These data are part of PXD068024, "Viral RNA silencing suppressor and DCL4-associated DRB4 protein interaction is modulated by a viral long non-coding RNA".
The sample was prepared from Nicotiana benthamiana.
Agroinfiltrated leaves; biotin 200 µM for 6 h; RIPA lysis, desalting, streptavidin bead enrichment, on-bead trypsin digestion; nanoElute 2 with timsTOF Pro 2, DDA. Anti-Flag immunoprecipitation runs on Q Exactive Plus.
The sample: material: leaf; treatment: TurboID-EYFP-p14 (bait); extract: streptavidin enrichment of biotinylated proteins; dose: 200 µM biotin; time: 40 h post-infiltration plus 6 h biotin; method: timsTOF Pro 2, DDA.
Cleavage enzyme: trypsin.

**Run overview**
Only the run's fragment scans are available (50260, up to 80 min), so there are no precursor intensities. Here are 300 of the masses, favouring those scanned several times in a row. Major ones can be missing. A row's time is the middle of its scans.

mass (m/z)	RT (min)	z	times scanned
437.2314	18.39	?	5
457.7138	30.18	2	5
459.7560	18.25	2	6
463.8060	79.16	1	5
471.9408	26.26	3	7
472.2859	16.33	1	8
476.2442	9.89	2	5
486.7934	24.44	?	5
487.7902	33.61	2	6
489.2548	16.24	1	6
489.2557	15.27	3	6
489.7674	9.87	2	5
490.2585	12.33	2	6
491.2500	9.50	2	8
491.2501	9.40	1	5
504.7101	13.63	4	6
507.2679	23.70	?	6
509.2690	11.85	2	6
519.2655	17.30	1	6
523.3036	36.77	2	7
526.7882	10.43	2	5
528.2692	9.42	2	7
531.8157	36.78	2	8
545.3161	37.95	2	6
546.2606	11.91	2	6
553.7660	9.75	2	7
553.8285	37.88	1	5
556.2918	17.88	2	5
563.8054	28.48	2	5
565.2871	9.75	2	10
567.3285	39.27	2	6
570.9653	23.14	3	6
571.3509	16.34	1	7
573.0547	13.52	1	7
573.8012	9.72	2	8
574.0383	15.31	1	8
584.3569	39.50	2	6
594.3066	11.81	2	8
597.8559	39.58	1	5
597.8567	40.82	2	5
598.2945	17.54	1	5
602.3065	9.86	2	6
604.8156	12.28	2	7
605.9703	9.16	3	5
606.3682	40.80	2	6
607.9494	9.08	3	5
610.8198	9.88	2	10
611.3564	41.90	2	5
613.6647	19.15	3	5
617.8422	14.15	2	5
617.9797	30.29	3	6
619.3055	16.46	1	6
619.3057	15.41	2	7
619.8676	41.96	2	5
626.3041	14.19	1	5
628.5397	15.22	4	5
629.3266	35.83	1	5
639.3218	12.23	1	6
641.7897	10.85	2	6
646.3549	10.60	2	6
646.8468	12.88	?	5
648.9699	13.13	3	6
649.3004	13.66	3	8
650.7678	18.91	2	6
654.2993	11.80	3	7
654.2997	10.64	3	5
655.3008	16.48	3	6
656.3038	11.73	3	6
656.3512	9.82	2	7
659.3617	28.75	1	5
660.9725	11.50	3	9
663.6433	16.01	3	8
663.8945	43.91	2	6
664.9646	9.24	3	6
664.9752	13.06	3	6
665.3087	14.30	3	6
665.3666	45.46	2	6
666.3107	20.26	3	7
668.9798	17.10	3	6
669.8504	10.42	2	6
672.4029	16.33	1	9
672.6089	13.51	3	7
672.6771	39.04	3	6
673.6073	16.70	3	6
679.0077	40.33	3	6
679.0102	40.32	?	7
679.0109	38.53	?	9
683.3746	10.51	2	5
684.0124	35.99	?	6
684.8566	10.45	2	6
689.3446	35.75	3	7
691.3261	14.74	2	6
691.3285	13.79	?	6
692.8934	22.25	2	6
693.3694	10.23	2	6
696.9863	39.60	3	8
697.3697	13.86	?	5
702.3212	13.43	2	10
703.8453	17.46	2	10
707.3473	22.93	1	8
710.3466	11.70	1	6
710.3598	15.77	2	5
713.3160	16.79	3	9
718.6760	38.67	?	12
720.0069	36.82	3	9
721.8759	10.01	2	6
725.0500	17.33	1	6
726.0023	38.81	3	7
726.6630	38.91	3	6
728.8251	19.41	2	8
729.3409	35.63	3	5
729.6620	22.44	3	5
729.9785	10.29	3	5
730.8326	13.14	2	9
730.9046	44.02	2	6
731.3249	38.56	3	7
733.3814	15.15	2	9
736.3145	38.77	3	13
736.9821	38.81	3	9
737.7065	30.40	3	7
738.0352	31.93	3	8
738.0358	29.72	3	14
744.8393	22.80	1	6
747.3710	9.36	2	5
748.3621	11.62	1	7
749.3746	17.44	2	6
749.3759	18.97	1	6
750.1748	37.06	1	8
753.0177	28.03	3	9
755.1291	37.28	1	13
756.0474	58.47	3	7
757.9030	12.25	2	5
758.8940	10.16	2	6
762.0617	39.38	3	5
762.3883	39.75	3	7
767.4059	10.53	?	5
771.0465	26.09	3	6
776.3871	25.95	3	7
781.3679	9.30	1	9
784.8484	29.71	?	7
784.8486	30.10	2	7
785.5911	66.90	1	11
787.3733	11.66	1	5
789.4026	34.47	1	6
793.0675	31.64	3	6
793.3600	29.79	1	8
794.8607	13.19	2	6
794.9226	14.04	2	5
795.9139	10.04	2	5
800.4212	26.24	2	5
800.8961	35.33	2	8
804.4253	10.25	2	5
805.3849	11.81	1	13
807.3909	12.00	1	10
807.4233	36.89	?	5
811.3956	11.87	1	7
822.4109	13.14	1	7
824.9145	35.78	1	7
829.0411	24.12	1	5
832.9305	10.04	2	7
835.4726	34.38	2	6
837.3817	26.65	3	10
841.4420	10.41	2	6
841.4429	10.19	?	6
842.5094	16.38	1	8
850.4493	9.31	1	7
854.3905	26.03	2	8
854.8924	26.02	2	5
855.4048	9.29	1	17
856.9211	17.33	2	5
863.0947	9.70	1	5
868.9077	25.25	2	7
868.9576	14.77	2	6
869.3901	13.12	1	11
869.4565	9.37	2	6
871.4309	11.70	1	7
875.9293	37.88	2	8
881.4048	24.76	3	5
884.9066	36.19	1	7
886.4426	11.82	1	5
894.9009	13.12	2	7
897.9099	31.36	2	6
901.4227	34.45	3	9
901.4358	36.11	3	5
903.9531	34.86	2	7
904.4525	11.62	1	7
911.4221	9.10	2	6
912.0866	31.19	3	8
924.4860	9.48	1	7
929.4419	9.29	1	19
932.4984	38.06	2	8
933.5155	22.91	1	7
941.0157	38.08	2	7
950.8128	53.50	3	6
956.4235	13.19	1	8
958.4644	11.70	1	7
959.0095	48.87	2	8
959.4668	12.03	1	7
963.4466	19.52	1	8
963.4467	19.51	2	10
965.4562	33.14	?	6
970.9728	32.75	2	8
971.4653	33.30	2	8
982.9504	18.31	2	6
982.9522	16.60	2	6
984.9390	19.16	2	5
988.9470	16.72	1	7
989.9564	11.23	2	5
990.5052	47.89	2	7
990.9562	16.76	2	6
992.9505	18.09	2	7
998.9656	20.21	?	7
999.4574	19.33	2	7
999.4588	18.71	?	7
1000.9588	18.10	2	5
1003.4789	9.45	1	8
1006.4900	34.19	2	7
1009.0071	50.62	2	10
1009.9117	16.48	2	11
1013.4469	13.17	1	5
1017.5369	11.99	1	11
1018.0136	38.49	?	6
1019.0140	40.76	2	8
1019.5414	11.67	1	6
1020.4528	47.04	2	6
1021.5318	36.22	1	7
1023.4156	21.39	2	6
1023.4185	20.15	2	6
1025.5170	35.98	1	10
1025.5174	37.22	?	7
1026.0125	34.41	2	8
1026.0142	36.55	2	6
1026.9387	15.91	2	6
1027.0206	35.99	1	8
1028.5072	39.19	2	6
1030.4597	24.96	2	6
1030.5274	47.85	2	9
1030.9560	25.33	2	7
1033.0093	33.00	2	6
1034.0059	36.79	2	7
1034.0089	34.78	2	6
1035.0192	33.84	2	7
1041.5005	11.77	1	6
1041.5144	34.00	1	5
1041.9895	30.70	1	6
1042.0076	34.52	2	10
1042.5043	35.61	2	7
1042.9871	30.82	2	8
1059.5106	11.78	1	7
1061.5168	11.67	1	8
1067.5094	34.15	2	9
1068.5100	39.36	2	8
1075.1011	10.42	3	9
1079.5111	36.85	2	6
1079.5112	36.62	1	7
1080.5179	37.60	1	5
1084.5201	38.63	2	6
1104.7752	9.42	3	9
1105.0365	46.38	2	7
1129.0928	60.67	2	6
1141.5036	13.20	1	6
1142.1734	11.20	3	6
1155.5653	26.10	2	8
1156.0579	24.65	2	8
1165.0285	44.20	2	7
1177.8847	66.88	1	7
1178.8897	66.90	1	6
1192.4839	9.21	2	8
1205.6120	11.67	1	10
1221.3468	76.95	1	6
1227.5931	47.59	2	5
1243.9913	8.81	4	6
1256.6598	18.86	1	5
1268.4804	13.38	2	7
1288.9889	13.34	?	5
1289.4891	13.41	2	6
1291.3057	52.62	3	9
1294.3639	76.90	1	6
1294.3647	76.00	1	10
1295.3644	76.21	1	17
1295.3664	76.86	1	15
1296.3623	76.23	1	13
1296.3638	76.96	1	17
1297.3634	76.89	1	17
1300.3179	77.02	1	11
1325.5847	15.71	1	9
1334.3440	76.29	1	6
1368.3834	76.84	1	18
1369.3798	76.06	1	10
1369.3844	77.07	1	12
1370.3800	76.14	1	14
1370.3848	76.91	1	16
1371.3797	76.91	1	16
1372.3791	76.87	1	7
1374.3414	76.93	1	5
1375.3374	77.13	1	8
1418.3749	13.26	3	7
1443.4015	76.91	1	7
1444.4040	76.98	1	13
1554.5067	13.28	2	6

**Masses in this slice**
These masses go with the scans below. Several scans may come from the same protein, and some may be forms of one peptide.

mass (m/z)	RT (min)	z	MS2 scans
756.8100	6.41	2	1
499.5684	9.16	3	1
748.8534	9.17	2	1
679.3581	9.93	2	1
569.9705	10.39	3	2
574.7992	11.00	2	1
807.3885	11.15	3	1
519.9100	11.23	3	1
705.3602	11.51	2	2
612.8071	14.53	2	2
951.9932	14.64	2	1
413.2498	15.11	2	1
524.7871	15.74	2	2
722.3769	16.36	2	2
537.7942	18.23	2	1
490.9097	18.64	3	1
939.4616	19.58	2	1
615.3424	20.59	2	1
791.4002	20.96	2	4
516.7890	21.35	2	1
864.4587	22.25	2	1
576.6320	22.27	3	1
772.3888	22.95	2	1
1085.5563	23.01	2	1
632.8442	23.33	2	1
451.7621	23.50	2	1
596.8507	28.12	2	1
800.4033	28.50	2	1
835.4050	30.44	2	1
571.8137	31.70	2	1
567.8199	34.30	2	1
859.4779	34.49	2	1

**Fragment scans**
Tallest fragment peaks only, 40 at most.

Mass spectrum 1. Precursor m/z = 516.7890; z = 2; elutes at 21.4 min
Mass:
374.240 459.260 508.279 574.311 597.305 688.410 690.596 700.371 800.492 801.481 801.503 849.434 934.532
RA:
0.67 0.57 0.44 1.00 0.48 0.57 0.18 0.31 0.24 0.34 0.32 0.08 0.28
What it could be:
#1 TMLLAEQVK: good, 85%
Explained peaks: 374.240 -> y3+, 459.260 -> b4+, 508.279 -> prec-NH3++, 574.311 -> y5+, 800.492 -> y7+

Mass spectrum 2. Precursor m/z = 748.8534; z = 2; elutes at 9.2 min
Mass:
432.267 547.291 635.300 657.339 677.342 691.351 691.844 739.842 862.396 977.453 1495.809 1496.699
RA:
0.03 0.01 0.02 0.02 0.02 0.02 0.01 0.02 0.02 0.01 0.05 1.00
What it could be:
#1 DIYKDADEDTRR: good, 90%
Explained peaks: 432.267 -> y3+, 547.291 -> y4+, 635.300 -> b5+, 739.842 -> prec-H2O++, 862.396 -> y7+, 1496.699 -> prec+

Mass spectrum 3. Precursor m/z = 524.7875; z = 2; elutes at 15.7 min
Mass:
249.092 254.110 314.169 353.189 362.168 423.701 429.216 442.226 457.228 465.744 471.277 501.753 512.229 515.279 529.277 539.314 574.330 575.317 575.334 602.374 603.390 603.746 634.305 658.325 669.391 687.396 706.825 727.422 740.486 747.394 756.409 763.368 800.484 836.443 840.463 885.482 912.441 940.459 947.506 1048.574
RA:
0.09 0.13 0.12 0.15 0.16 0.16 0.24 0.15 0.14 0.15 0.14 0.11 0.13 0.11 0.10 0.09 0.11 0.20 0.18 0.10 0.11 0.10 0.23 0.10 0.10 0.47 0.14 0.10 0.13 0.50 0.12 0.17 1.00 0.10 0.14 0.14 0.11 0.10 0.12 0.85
What it could be:
#1 TM[Oxidation]LLAEQVK: firm, 98%
Explained peaks: 249.092 -> b2+, 314.169 -> int. LAE, 362.168 -> b3+, 442.226 -> int. LAEQ, 465.744 -> y8-NH3++, 574.330 -> y5+, 669.391 -> y6-H2O+, 687.396 -> y6+, 800.484 -> y7+, 947.506 -> y8+

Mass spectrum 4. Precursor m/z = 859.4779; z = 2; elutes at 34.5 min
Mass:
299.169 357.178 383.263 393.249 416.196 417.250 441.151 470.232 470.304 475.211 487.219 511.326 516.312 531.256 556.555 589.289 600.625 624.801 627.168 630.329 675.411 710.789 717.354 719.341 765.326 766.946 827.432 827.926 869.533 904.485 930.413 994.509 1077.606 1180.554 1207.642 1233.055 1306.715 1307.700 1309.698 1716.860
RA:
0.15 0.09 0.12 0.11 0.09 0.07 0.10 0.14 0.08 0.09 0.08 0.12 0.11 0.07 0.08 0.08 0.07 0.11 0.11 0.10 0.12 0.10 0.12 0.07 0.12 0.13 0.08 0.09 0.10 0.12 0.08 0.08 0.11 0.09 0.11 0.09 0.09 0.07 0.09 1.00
What it could be:
#1 NALIVMTSNVGSTAIVK: good, 90%
Explained peaks: 299.169 -> b3+, 511.326 -> b5+, 675.411 -> y7+, 766.946 -> y15++, 1207.642 -> y12+, 1306.715 -> y13+

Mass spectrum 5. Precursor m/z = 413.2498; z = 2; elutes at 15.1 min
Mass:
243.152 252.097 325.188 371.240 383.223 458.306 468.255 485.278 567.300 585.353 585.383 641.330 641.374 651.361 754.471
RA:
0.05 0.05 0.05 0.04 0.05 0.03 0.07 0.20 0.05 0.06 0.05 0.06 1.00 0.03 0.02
What it could be:
#1 AIGVNVPR: firm, 99%
Explained peaks: 371.240 -> y3+, 468.255 -> y4-NH3+, 485.278 -> y4+, 641.374 -> y6+, 754.471 -> y7+

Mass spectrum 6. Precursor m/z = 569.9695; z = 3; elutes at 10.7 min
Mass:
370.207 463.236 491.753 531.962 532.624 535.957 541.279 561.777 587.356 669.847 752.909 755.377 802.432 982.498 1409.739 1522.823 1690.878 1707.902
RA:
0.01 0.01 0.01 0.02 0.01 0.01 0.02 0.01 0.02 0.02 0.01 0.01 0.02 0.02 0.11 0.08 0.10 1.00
What it could be:
#1 NALAEKVEEHQALQK: good, 90%
Explained peaks: 370.207 -> b4+, 491.753 -> y8++, 531.962 -> y14+++, 541.279 -> y9++, 587.356 -> y5+, 669.847 -> y11++, 752.909 -> y13-H2O++, 982.498 -> y8+, 1409.739 -> y12+, 1522.823 -> y13+, 1707.902 -> prec+

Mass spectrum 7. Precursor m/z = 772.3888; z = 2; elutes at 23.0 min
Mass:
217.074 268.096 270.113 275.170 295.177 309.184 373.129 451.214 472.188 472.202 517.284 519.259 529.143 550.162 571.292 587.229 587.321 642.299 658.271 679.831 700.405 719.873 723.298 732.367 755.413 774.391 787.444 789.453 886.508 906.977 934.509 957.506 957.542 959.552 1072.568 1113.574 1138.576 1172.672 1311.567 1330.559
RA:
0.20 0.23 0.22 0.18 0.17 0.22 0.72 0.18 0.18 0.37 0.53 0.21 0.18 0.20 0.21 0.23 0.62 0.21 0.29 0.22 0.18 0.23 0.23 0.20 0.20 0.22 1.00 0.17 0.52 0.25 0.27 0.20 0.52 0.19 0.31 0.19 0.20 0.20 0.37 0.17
What it could be:
#1 DEQVDAVSLANQVR: firm, 99%
Explained peaks: 373.129 -> b3+, 472.202 -> b4+, 587.229 -> b5+, 587.321 -> y5+, 658.271 -> b6+, 700.405 -> y6+, 787.444 -> y7+, 886.508 -> y8+, 957.542 -> y9+, 1072.568 -> y10+

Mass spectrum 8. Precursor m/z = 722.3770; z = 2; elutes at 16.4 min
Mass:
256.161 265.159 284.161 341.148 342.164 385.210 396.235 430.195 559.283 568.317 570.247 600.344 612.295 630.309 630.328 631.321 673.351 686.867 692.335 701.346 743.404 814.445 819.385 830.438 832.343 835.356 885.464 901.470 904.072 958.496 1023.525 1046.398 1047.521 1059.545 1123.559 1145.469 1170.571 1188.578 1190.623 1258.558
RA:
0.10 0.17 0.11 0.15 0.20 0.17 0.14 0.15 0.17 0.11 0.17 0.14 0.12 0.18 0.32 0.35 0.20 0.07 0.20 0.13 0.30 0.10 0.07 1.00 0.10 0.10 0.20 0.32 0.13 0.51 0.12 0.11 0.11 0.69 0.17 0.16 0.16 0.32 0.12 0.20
What it could be:
#1 AALETGASLAPAESR: firm, 99%
Explained peaks: 256.161 -> b3+, 385.210 -> b4+, 559.283 -> y5+, 630.328 -> y6+, 673.351 -> a8+, 686.867 -> y14++, 701.346 -> b8+, 743.404 -> y7+, 814.445 -> b9+, 830.438 -> y8+, 885.464 -> b10+, 901.470 -> y9+, 958.496 -> y10+, 1059.545 -> y11+, 1170.571 -> y12-H2O+, 1188.578 -> y12+

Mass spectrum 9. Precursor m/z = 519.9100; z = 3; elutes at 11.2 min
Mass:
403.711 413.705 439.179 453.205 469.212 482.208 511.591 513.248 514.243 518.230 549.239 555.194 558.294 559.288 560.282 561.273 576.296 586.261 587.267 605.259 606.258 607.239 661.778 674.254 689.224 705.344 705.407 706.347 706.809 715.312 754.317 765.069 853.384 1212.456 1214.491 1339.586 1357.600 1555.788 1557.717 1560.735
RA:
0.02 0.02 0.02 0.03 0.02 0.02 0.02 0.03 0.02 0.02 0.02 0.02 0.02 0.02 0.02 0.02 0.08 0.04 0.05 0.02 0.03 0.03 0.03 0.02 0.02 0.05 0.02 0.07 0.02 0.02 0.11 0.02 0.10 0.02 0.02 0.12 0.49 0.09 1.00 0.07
What it could be:
#1 SIWHDDVEDDKAK: firm, 99%
Explained peaks: 453.205 -> y11+++, 514.243 -> prec-NH3+++, 549.239 -> b9++, 558.294 -> y5-H2O+, 576.296 -> y5+, 586.261 -> y10++, 661.778 -> b11-H2O++, 705.344 -> y6+, 754.317 -> b6+, 853.384 -> b7+, 1339.586 -> y11-H2O+, 1357.600 -> y11+, 1557.717 -> prec+

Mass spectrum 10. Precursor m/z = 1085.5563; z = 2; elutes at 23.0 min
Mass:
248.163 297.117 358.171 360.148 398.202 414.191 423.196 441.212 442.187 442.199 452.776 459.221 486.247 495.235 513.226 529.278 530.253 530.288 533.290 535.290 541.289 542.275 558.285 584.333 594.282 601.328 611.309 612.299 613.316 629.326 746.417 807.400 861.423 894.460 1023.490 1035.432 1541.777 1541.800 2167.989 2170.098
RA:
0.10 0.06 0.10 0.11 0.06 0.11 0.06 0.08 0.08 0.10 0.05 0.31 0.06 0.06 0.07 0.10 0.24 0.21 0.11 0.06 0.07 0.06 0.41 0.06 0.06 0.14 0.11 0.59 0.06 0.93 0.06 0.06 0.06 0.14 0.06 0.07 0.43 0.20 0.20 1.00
What it could be:
#1 TSGNVVAPPASESLNNVAVDTK: good, 90%
Explained peaks: 248.163 -> y2+, 358.171 -> int. SGNV, 360.148 -> b4+, 441.212 -> b5-H2O+, 442.199 -> b5-NH3+, 459.221 -> b5+, 530.288 -> a6+, 533.290 -> y5+, 558.285 -> b6+, 601.328 -> a7+, 611.309 -> b7-H2O+, 612.299 -> b7-NH3+, 629.326 -> b7+, 746.417 -> y7+, 894.460 -> b10+, 1541.777 -> y15+, 2170.098 -> prec+

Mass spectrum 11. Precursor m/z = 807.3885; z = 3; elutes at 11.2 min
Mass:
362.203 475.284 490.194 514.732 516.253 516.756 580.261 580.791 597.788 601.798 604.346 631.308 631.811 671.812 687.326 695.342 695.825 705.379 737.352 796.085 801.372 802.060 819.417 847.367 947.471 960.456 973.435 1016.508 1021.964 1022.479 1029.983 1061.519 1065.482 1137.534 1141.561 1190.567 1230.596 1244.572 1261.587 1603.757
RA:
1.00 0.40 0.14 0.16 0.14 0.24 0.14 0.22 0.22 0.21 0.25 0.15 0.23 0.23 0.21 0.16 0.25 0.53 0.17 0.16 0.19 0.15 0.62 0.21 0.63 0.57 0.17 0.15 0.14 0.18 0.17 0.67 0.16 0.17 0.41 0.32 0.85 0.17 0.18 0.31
What it could be:
#1 GKQESTESLAQAENQNTELSQK: firm, 99%
Explained peaks: 362.203 -> y3+, 475.284 -> y4+, 516.253 -> b10++, 631.308 -> b6+, 671.812 -> b13-NH3++, 695.342 -> y12++, 705.379 -> y6+, 737.352 -> b14++, 801.372 -> b15++, 819.417 -> y7+, 847.367 -> b8+, 947.471 -> y8+, 960.456 -> b9+, 973.435 -> b18++, 1029.983 -> b19++, 1061.519 -> y9+, 1137.534 -> b21++, 1141.561 -> b11-H2O+, 1190.567 -> y10+, 1230.596 -> b12+, 1244.572 -> y11-NH3+, 1261.587 -> y11+

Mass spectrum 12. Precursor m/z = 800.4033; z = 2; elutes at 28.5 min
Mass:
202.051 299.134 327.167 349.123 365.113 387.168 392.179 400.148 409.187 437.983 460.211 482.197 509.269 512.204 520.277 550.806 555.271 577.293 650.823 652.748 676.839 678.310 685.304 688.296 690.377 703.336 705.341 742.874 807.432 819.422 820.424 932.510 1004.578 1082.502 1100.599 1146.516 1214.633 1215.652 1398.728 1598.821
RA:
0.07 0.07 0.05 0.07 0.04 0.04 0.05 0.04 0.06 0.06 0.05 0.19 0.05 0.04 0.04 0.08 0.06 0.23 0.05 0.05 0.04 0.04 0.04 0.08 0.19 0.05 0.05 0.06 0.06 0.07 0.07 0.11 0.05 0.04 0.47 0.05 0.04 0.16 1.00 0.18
What it could be:
#1 SNPSNPAIELGPEFK: firm, 99%
Explained peaks: 299.134 -> b3+, 482.197 -> b5-H2O+, 520.277 -> y4+, 550.806 -> y10++, 577.293 -> y5+, 690.377 -> y6+, 819.422 -> y7+, 820.424 -> y7+ 13C, 932.510 -> y8+, 1100.599 -> y10+, 1214.633 -> y11+, 1398.728 -> y13+

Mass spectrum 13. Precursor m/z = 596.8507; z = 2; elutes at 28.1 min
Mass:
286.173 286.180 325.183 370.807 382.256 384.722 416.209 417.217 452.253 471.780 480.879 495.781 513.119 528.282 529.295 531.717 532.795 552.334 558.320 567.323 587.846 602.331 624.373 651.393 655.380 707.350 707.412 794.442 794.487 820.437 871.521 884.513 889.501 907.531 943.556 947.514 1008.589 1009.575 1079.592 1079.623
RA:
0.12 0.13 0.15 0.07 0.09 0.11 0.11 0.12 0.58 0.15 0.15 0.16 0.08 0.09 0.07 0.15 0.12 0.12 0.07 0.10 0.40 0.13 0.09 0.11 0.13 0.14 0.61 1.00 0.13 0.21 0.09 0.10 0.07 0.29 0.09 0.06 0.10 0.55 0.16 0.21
What it could be:
#1 IATLSGVVAAYK: firm, 99%
Explained peaks: 286.173 -> b3+, 286.180 -> int. ATL, 452.253 -> y4+, 495.781 -> y10-H2O++, 587.846 -> prec-H2O++, 624.373 -> b7-H2O+, 707.412 -> y7+, 794.442 -> y8+, 794.487 -> b9-H2O+, 889.501 -> y9-H2O+, 907.531 -> y9+, 1008.589 -> y10+, 1079.623 -> y11+

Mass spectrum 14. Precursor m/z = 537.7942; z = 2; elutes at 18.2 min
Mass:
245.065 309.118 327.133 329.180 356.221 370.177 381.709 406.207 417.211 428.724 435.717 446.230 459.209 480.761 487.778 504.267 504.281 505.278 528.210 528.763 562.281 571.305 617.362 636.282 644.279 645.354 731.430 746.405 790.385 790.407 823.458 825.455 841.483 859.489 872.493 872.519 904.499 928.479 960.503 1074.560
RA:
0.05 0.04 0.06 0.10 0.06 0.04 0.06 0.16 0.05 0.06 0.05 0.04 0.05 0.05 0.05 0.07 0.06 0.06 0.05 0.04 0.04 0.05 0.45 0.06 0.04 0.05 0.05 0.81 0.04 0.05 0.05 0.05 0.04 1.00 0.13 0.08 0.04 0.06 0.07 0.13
What it could be:
#1 SQLELVTER: fair, 75%
Explained peaks: 329.180 -> b3+, 356.221 -> int. LEL, 504.281 -> y4+, 571.305 -> b5+, 617.362 -> y5+, 746.405 -> y6+, 841.483 -> y7-H2O+, 859.489 -> y7+

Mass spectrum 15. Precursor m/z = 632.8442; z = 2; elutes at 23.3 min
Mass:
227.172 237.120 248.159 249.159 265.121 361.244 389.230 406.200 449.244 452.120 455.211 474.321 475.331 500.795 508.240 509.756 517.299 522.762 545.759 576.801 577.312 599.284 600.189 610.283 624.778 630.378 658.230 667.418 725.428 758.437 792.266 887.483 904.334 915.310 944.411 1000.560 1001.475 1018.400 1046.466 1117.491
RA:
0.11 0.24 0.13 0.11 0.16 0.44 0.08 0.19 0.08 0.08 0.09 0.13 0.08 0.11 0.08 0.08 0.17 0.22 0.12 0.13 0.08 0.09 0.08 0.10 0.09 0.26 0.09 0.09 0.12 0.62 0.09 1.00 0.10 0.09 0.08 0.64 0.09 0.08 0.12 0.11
What it could be:
#1 TYIEQIQLEK: firm, 99%
Explained peaks: 237.120 -> a2+, 265.121 -> b2+, 406.200 -> int. YIE, 500.795 -> y8++, 517.299 -> y4+, 630.378 -> y5+, 758.437 -> y6+, 887.483 -> y7+, 1000.560 -> y8+

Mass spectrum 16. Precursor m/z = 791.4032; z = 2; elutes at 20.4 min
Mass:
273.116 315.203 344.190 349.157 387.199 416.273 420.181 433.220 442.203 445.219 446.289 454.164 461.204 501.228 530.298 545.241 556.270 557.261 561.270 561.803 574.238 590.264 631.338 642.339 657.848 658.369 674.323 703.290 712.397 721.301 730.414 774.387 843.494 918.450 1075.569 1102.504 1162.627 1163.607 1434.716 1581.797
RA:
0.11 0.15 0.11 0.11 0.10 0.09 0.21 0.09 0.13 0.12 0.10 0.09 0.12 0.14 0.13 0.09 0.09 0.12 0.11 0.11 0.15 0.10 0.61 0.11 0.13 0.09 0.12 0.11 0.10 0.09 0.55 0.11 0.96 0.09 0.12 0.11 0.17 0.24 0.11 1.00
What it could be:
#1 FGSGASTMIVTNTPAK: firm, 99%
Explained peaks: 315.203 -> y3+, 349.157 -> b4+, 420.181 -> b5+, 530.298 -> y5+, 590.264 -> b7-H2O+, 631.338 -> y6+, 712.397 -> y7-H2O+, 721.301 -> b8-H2O+, 730.414 -> y7+, 843.494 -> y8+, 1075.569 -> y10+, 1162.627 -> y11+, 1434.716 -> y15+, 1581.797 -> prec+

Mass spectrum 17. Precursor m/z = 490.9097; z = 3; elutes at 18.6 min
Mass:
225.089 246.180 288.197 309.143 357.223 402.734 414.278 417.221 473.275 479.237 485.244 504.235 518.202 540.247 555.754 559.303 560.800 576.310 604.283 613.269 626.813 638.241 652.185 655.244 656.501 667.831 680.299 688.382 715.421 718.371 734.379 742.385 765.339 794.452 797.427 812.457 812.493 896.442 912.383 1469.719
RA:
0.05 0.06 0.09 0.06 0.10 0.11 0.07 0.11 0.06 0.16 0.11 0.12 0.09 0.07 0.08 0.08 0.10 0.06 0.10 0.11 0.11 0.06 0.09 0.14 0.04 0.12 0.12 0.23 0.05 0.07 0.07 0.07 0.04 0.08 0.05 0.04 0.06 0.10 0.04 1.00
What it could be:
#1 HTDWDKLEAEVK: good, 90%
Explained peaks: 246.180 -> y2+, 485.244 -> prec-NH3+++, 504.235 -> b8-H2O++, 540.247 -> b9-NH3++, 559.303 -> y9++, 604.283 -> b10-H2O++, 613.269 -> b10++, 655.244 -> b5+, 688.382 -> y6+, 765.339 -> b6-H2O+, 896.442 -> b7+

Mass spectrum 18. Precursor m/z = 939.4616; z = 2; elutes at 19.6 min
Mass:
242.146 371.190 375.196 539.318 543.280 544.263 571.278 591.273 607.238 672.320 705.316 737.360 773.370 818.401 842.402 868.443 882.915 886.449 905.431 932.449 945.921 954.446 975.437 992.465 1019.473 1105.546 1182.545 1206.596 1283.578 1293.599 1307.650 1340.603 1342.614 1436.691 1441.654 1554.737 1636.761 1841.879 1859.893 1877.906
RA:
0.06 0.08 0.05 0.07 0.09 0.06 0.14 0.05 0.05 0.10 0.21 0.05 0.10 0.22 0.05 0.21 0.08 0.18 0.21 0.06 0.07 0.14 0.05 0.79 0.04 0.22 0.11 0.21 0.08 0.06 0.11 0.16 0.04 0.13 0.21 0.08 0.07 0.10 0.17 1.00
What it could be:
#1 LQEAETTISSLNSEAER: firm, 99%
Explained peaks: 242.146 -> b2+, 371.190 -> b3+, 375.196 -> y3+, 543.280 -> a5+, 571.278 -> b5+, 591.273 -> y5+, 672.320 -> b6+, 705.316 -> y6+, 773.370 -> b7+, 818.401 -> y7+, 868.443 -> b8-H2O+, 882.915 -> y16++, 886.449 -> b8+, 905.431 -> y8+, 975.437 -> y9-NH3+, 992.465 -> y9+, 1105.546 -> y10+, 1206.596 -> y11+, 1307.650 -> y12+, 1436.691 -> y13+, 1636.761 -> y15+, 1877.906 -> prec+

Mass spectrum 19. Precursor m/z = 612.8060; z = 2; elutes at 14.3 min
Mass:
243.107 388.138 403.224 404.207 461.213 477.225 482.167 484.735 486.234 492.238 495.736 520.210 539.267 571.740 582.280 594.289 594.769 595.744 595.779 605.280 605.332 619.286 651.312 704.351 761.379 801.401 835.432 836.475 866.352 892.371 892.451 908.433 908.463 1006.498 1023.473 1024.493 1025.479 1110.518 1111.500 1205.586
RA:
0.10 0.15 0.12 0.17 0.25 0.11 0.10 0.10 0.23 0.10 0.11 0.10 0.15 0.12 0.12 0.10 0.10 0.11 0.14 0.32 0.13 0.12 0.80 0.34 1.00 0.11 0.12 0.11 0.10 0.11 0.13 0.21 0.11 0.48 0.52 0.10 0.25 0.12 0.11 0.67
What it could be:
#1 FANQIMSTGQK: firm, 99%
Explained peaks: 461.213 -> b4+, 539.267 -> y10++, 651.312 -> y6+, 892.451 -> y8+, 1006.498 -> y9+

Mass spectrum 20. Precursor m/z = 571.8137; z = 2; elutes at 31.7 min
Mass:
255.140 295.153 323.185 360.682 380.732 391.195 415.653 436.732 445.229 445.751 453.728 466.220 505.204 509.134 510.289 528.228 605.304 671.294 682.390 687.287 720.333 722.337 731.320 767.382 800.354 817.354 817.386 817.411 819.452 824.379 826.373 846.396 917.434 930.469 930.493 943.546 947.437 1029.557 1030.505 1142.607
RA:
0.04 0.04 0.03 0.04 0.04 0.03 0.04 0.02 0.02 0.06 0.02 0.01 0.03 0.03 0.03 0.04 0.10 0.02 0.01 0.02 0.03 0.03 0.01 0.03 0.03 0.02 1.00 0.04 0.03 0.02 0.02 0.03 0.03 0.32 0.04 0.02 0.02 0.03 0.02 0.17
What it could be:
#1 IVIPDGMELR: firm, 99%
Explained peaks: 605.304 -> y5+, 720.333 -> y6+, 800.354 -> y7-NH3+, 817.386 -> y7+, 930.469 -> y8+

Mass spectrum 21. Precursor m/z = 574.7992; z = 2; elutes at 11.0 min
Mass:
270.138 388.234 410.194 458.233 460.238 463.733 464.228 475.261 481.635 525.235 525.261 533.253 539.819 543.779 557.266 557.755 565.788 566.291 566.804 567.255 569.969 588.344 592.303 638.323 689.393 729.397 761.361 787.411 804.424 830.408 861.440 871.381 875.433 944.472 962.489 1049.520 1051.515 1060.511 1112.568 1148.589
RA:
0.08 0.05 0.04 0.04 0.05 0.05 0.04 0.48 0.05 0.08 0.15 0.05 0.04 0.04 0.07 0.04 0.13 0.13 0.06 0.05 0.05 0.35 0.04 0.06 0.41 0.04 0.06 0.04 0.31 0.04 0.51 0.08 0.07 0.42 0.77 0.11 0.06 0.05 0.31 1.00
What it could be:
#1 VSTGDTISVNR: firm, 99%
Explained peaks: 388.234 -> y3+, 458.233 -> y4-NH3+, 475.261 -> y4+, 525.261 -> y10++, 565.788 -> prec-H2O++, 566.291 -> prec-H2O++ 13C, 588.344 -> y5+, 689.393 -> y6+, 761.361 -> b8+, 804.424 -> y7+, 861.440 -> y8+, 944.472 -> y9-H2O+, 962.489 -> y9+, 1049.520 -> y10+, 1148.589 -> prec+

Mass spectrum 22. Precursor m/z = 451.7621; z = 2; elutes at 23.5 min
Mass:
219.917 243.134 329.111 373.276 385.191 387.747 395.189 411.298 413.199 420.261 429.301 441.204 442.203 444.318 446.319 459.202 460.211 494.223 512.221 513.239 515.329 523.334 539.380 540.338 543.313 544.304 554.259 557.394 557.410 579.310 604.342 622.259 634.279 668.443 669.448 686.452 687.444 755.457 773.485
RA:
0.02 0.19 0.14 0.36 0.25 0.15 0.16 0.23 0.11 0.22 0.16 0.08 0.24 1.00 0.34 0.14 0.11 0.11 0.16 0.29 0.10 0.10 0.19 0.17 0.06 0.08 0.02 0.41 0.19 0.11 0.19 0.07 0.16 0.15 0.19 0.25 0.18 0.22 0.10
What it could be:
#1 ESELAILK: firm, 98%
Explained peaks: 373.276 -> y3+, 411.298 -> int. LAIL, 441.204 -> b4-H2O+, 444.318 -> y4+, 459.202 -> b4+, 557.410 -> y5+, 668.443 -> y6-H2O+, 686.452 -> y6+, 755.457 -> y7-H2O+, 773.485 -> y7+

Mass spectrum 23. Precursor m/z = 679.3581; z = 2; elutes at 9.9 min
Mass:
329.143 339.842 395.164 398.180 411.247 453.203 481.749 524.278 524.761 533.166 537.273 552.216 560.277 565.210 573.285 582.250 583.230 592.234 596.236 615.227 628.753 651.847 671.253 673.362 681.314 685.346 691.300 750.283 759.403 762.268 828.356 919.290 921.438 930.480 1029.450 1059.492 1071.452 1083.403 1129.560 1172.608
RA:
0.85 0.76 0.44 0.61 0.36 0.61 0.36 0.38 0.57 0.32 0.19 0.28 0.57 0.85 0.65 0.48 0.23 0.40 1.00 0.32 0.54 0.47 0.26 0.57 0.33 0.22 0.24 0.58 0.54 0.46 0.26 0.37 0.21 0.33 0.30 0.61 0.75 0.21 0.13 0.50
What it could be:
#1 GKLEEQIEQQR: firm, 99%
Explained peaks: 560.277 -> y4+, 673.362 -> y5+, 685.346 -> b6+, 930.480 -> y7+, 1059.492 -> y8+, 1172.608 -> y9+

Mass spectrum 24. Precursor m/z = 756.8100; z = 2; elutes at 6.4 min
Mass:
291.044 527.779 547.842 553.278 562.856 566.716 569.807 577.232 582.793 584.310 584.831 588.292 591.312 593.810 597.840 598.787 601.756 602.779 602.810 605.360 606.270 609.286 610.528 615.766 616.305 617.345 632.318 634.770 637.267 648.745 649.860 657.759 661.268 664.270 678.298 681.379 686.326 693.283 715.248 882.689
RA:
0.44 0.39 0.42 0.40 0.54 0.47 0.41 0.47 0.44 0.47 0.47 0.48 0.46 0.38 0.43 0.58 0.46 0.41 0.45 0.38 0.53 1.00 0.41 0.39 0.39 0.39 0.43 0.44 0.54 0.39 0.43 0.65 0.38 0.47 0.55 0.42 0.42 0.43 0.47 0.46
What it could be: none found

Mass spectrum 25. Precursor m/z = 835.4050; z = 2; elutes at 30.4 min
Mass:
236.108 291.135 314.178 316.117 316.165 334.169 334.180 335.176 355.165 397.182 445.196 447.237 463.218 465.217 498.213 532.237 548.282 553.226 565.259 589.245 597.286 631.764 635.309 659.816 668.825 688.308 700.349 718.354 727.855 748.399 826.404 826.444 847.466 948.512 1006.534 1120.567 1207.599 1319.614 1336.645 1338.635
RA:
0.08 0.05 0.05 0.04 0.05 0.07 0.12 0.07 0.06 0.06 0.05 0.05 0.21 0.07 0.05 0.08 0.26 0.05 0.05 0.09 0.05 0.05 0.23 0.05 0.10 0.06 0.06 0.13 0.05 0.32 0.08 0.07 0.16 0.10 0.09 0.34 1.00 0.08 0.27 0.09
What it could be:
#1 SFVESN[Deamidated]GTVLSTNWK: fair, 80%
Explained peaks: 316.165 -> b3-H2O+, 334.180 -> b3+, 447.237 -> y3+, 463.218 -> b4+, 532.237 -> b5-H2O+, 548.282 -> y4+, 635.309 -> y5+, 659.816 -> y12-H2O++, 668.825 -> y12++, 718.354 -> y13++, 748.399 -> y6+, 826.404 -> prec-H2O++, 847.466 -> y7+, 948.512 -> y8+, 1120.567 -> y10+, 1207.599 -> y11+, 1319.614 -> b13-H2O+, 1336.645 -> y12+

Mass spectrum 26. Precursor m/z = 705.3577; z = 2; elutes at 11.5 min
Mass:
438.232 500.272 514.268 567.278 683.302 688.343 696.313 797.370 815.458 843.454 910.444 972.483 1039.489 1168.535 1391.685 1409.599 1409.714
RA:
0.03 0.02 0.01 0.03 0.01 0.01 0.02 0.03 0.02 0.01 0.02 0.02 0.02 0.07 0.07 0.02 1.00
What it could be:
#1 KIEEITEEYQK: firm, 99%
Explained peaks: 438.232 -> y3+, 500.272 -> b4+, 567.278 -> y4+, 696.313 -> y5+, 797.370 -> y6+, 843.454 -> b7+, 910.444 -> y7+, 972.483 -> b8+, 1039.489 -> y8+, 1168.535 -> y9+, 1409.714 -> prec+

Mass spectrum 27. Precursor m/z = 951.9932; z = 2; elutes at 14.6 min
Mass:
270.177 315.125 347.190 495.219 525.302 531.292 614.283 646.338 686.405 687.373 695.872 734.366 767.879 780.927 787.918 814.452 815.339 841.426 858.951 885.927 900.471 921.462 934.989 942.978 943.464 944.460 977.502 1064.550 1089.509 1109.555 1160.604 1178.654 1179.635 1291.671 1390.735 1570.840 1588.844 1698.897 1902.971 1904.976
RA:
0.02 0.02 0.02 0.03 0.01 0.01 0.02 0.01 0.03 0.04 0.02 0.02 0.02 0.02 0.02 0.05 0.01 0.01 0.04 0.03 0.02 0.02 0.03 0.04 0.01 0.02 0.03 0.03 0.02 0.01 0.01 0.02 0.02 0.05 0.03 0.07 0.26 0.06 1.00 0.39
What it could be:
#1 DAQPTVNLSYQGSAARPK: good, 90%
Explained peaks: 315.125 -> b3+, 495.219 -> b5-H2O+, 525.302 -> int. PTVNL, 646.338 -> y12++, 686.405 -> y7+, 687.373 -> y13-NH3++, 695.872 -> y13++, 814.452 -> y8+, 858.951 -> y16++, 942.978 -> prec-H2O++, 943.464 -> prec-NH3++, 977.502 -> y9+, 1064.550 -> y10+, 1089.509 -> b10+, 1160.604 -> y11-NH3+, 1291.671 -> y12+, 1390.735 -> y13+, 1570.840 -> y15-H2O+, 1588.844 -> y15+, 1698.897 -> y16-H2O+

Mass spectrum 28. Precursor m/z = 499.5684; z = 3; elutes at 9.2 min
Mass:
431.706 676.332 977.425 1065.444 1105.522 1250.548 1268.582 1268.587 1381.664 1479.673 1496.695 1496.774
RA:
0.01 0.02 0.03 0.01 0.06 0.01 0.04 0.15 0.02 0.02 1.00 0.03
What it could be:
#1 DIYKDADEDTRR: firm, 99%
Explained peaks: 431.706 -> y7++, 676.332 -> y5+, 977.425 -> y8+, 1065.444 -> b9+, 1105.522 -> y9+, 1268.587 -> y10+, 1381.664 -> y11+, 1496.695 -> prec+

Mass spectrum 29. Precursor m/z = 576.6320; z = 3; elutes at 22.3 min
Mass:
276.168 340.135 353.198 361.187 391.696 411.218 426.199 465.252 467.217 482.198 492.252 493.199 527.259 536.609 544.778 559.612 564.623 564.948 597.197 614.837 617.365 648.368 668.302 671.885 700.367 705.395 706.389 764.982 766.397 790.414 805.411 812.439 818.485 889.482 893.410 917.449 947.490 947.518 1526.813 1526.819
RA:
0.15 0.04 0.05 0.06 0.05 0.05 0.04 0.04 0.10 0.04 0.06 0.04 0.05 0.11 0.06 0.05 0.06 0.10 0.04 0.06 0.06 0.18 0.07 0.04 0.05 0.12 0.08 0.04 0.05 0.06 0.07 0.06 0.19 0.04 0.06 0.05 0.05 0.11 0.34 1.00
Relative to scan 12, this peptide measures about 128.08 Da heavier. Shifted by that mass: that scan's y4+ to 648.368 (y5+ here), y7+ to 947.518 (y8+ here), y13+ to 1526.819 (y14+ here).
What it could be:
#1 SNPSNPAIELGPEFKK: firm, 99%
Explained peaks: 276.168 -> y4++, 353.198 -> y6++, 465.252 -> y8-H2O++, 482.198 -> b5-H2O+, 648.368 -> y5+, 668.302 -> b7+, 671.885 -> y12++, 705.395 -> y6+, 706.389 -> y13-H2O++, 818.485 -> y7+, 893.410 -> b9-NH3+, 947.518 -> y8+, 1526.819 -> y14+

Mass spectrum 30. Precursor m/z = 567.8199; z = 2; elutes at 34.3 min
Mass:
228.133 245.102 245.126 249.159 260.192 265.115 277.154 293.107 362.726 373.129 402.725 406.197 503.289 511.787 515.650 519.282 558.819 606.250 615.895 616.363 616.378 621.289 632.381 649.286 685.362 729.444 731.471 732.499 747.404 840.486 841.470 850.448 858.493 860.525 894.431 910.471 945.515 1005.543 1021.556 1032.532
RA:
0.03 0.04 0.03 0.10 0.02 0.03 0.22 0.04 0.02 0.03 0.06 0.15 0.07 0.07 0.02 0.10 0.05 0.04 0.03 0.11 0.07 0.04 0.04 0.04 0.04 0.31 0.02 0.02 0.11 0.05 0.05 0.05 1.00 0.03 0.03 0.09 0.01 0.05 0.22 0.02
What it could be:
#1 IYEILNELK: firm, 99%
Explained peaks: 228.133 -> int. LN, 249.159 -> a2+, 277.154 -> b2+, 406.197 -> b3+, 503.289 -> y4+, 519.282 -> b4+, 558.819 -> prec-H2O++, 616.363 -> y5+, 729.444 -> y6+, 840.486 -> y7-H2O+, 841.470 -> y7-NH3+, 858.493 -> y7+, 1021.556 -> y8+

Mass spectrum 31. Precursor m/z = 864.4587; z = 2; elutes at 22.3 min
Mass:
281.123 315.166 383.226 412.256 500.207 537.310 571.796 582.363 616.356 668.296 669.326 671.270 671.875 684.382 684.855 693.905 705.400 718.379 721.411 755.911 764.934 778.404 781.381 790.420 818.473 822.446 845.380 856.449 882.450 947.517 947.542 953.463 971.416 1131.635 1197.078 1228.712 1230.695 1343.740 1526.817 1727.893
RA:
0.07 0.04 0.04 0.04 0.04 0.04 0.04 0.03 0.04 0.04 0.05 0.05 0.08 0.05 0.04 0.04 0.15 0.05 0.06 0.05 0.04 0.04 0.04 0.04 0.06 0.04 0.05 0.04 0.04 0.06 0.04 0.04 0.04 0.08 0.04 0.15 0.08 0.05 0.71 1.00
Same neutral mass as scan 29, in a different charge state and at about the same time. Recurring here: that scan's b7+, y6+, y7+, y8+, y12++ and y14+.
What it could be:
#1 SNPSNPAIELGPEFKK: good, 90%
Explained peaks: 281.123 -> b3-H2O+, 500.207 -> b5+, 668.296 -> b7+, 671.875 -> y12++, 705.400 -> y6+, 781.381 -> b8+, 818.473 -> y7+, 947.517 -> y8+, 1131.635 -> y10+, 1526.817 -> y14+, 1727.893 -> prec+

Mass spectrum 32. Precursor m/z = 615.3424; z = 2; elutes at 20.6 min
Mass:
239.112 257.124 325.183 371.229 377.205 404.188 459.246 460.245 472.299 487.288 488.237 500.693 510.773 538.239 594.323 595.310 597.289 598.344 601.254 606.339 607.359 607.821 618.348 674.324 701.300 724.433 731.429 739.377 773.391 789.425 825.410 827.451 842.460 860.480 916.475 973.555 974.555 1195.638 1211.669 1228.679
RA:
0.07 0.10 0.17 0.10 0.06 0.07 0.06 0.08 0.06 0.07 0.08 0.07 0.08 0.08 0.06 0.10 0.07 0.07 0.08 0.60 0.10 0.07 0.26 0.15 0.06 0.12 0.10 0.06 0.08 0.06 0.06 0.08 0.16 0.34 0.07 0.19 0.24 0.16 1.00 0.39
What it could be:
#1 QQIELLQTEK: firm, 99%
Explained peaks: 239.112 -> b2-H2O+, 257.124 -> b2+, 377.205 -> y3+, 487.288 -> y8++, 488.237 -> y4-NH3+, 594.323 -> b5-H2O+, 595.310 -> b5-NH3+, 606.339 -> prec-H2O++, 618.348 -> y5+, 731.429 -> y6+, 842.460 -> y7-H2O+, 860.480 -> y7+, 973.555 -> y8+

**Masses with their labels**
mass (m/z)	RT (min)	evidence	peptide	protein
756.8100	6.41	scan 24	unknown	-
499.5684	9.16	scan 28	DIYKDADEDTRR	SGT1
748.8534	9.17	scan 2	DIYKDADEDTRR	SGT1
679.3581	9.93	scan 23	GKLEEQIEQQR	Myosin-11 (A0A1S4ARK9)
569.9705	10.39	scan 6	NALAEKVEEHQALQK	Myosin-11 (A0A1S4ARK9)
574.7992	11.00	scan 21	VSTGDTISVNR	Vesicle-fusing ATPase (A0A1S4CCB8)
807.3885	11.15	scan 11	GKQESTESLAQAENQNTELSQK	Myosin-11 (A0A1S4ARK9)
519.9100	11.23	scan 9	SIWHDDVEDDKAK	Chaperone protein ClpD, chloroplastic isoform X1 (A0A1S3YB31)
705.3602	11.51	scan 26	KIEEITEEYQK	Myosin-11 (A0A1S4ARK9)
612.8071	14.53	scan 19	FANQIMSTGQK	Vesicle-fusing ATPase (A0A1S4CCB8)
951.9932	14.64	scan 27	DAQPTVNLSYQGSAARPK	SGT1
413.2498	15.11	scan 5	AIGVNVPR	UTP--glucose-1-phosphate uridylyltransferase (A0A1S4CQ62)
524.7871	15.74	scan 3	TM[Oxidation]LLAEQVK	Vesicle-fusing ATPase (A0A1S4CCB8)
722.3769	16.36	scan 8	AALETGASLAPAESR	SGT1
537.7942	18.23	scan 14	SQLELVTER (uncertain)	Myosin-11 (A0A1S4ARK9), if the peptide is right
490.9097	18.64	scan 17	HTDWDKLEAEVK	SGT1
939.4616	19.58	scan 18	LQEAETTISSLNSEAER	Myosin-11 (A0A1S4ARK9)
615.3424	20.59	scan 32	QQIELLQTEK	Myosin-11 (A0A1S4ARK9)
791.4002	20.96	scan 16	FGSGASTMIVTNTPAK	Vesicle-fusing ATPase (A0A1S4CCB8)
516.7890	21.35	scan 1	TMLLAEQVK	Vesicle-fusing ATPase (A0A1S4CCB8)
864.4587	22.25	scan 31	SNPSNPAIELGPEFKK	UTP--glucose-1-phosphate uridylyltransferase (A0A1S4CQ62)
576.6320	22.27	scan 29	SNPSNPAIELGPEFKK	UTP--glucose-1-phosphate uridylyltransferase (A0A1S4CQ62)
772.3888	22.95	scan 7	DEQVDAVSLANQVR	Vesicle-fusing ATPase (A0A1S4CCB8)
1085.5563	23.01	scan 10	TSGNVVAPPASESLNNVAVDTK	a variant or close relative of SGT1
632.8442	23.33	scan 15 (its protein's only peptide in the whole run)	TYIEQIQLEK	Uridine-cytidine kinase C-like isoform X1 (A0A1U7VNK5) (rests on one peptide)
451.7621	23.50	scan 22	ESELAILK	Myosin-11 (A0A1S4ARK9)
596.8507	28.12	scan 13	IATLSGVVAAYK	a variant or close relative of Myosin-11 (A0A1S4ARK9)
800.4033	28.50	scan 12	SNPSNPAIELGPEFK	UTP--glucose-1-phosphate uridylyltransferase (A0A1S4CQ62)
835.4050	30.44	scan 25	SFVESN[Deamidated]GTVLSTNWK (uncertain)	SGT1, if the peptide is right
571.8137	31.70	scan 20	IVIPDGMELR	a variant or close relative of UTP--glucose-1-phosphate uridylyltransferase (A0A1S4CQ62)
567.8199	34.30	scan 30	IYEILNELK	Myosin-11 (A0A1S4ARK9)
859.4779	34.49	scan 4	NALIVMTSNVGSTAIVK	Chaperone protein ClpD, chloroplastic isoform X1 (A0A1S3YB31)

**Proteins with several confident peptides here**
- Scans 1, 3, 7, 16, 19 and 21: 5 peptides of Vesicle-fusing ATPase (LOC107817451, A0A1S4CCB8, Nicotiana tabacum). These scans cover residues 5-20, 81-91, 116-129, 132-142 and 514-522 of its 739 residues.
- Scans 2, 8, 10, 17, 27 and 28: 5 peptides of Protein SGT1 homolog (SGT1, Q5EEY5, Nicotiana benthamiana) or of its close relatives. Scan 25 may belong here too.
- Scans 4 and 9: 2 peptides of Chaperone protein ClpD, chloroplastic isoform X1 (LOC107774412, A0A1S3YB31, Nicotiana tabacum). These scans cover residues 158-170 and 791-807 of its 970 residues.
- Scans 5, 12, 20, 29 and 31: 4 peptides of UTP--glucose-1-phosphate uridylyltransferase (LOC107821280, A0A1S4CQ62, Nicotiana tabacum) or of its close relatives.
- Scans 6, 11, 13, 18, 22, 23, 26, 30 and 32: 9 peptides of Myosin-11 (LOC107800630, A0A1S4ARK9, Nicotiana tabacum) or of its close relatives. Scan 14 may belong here too.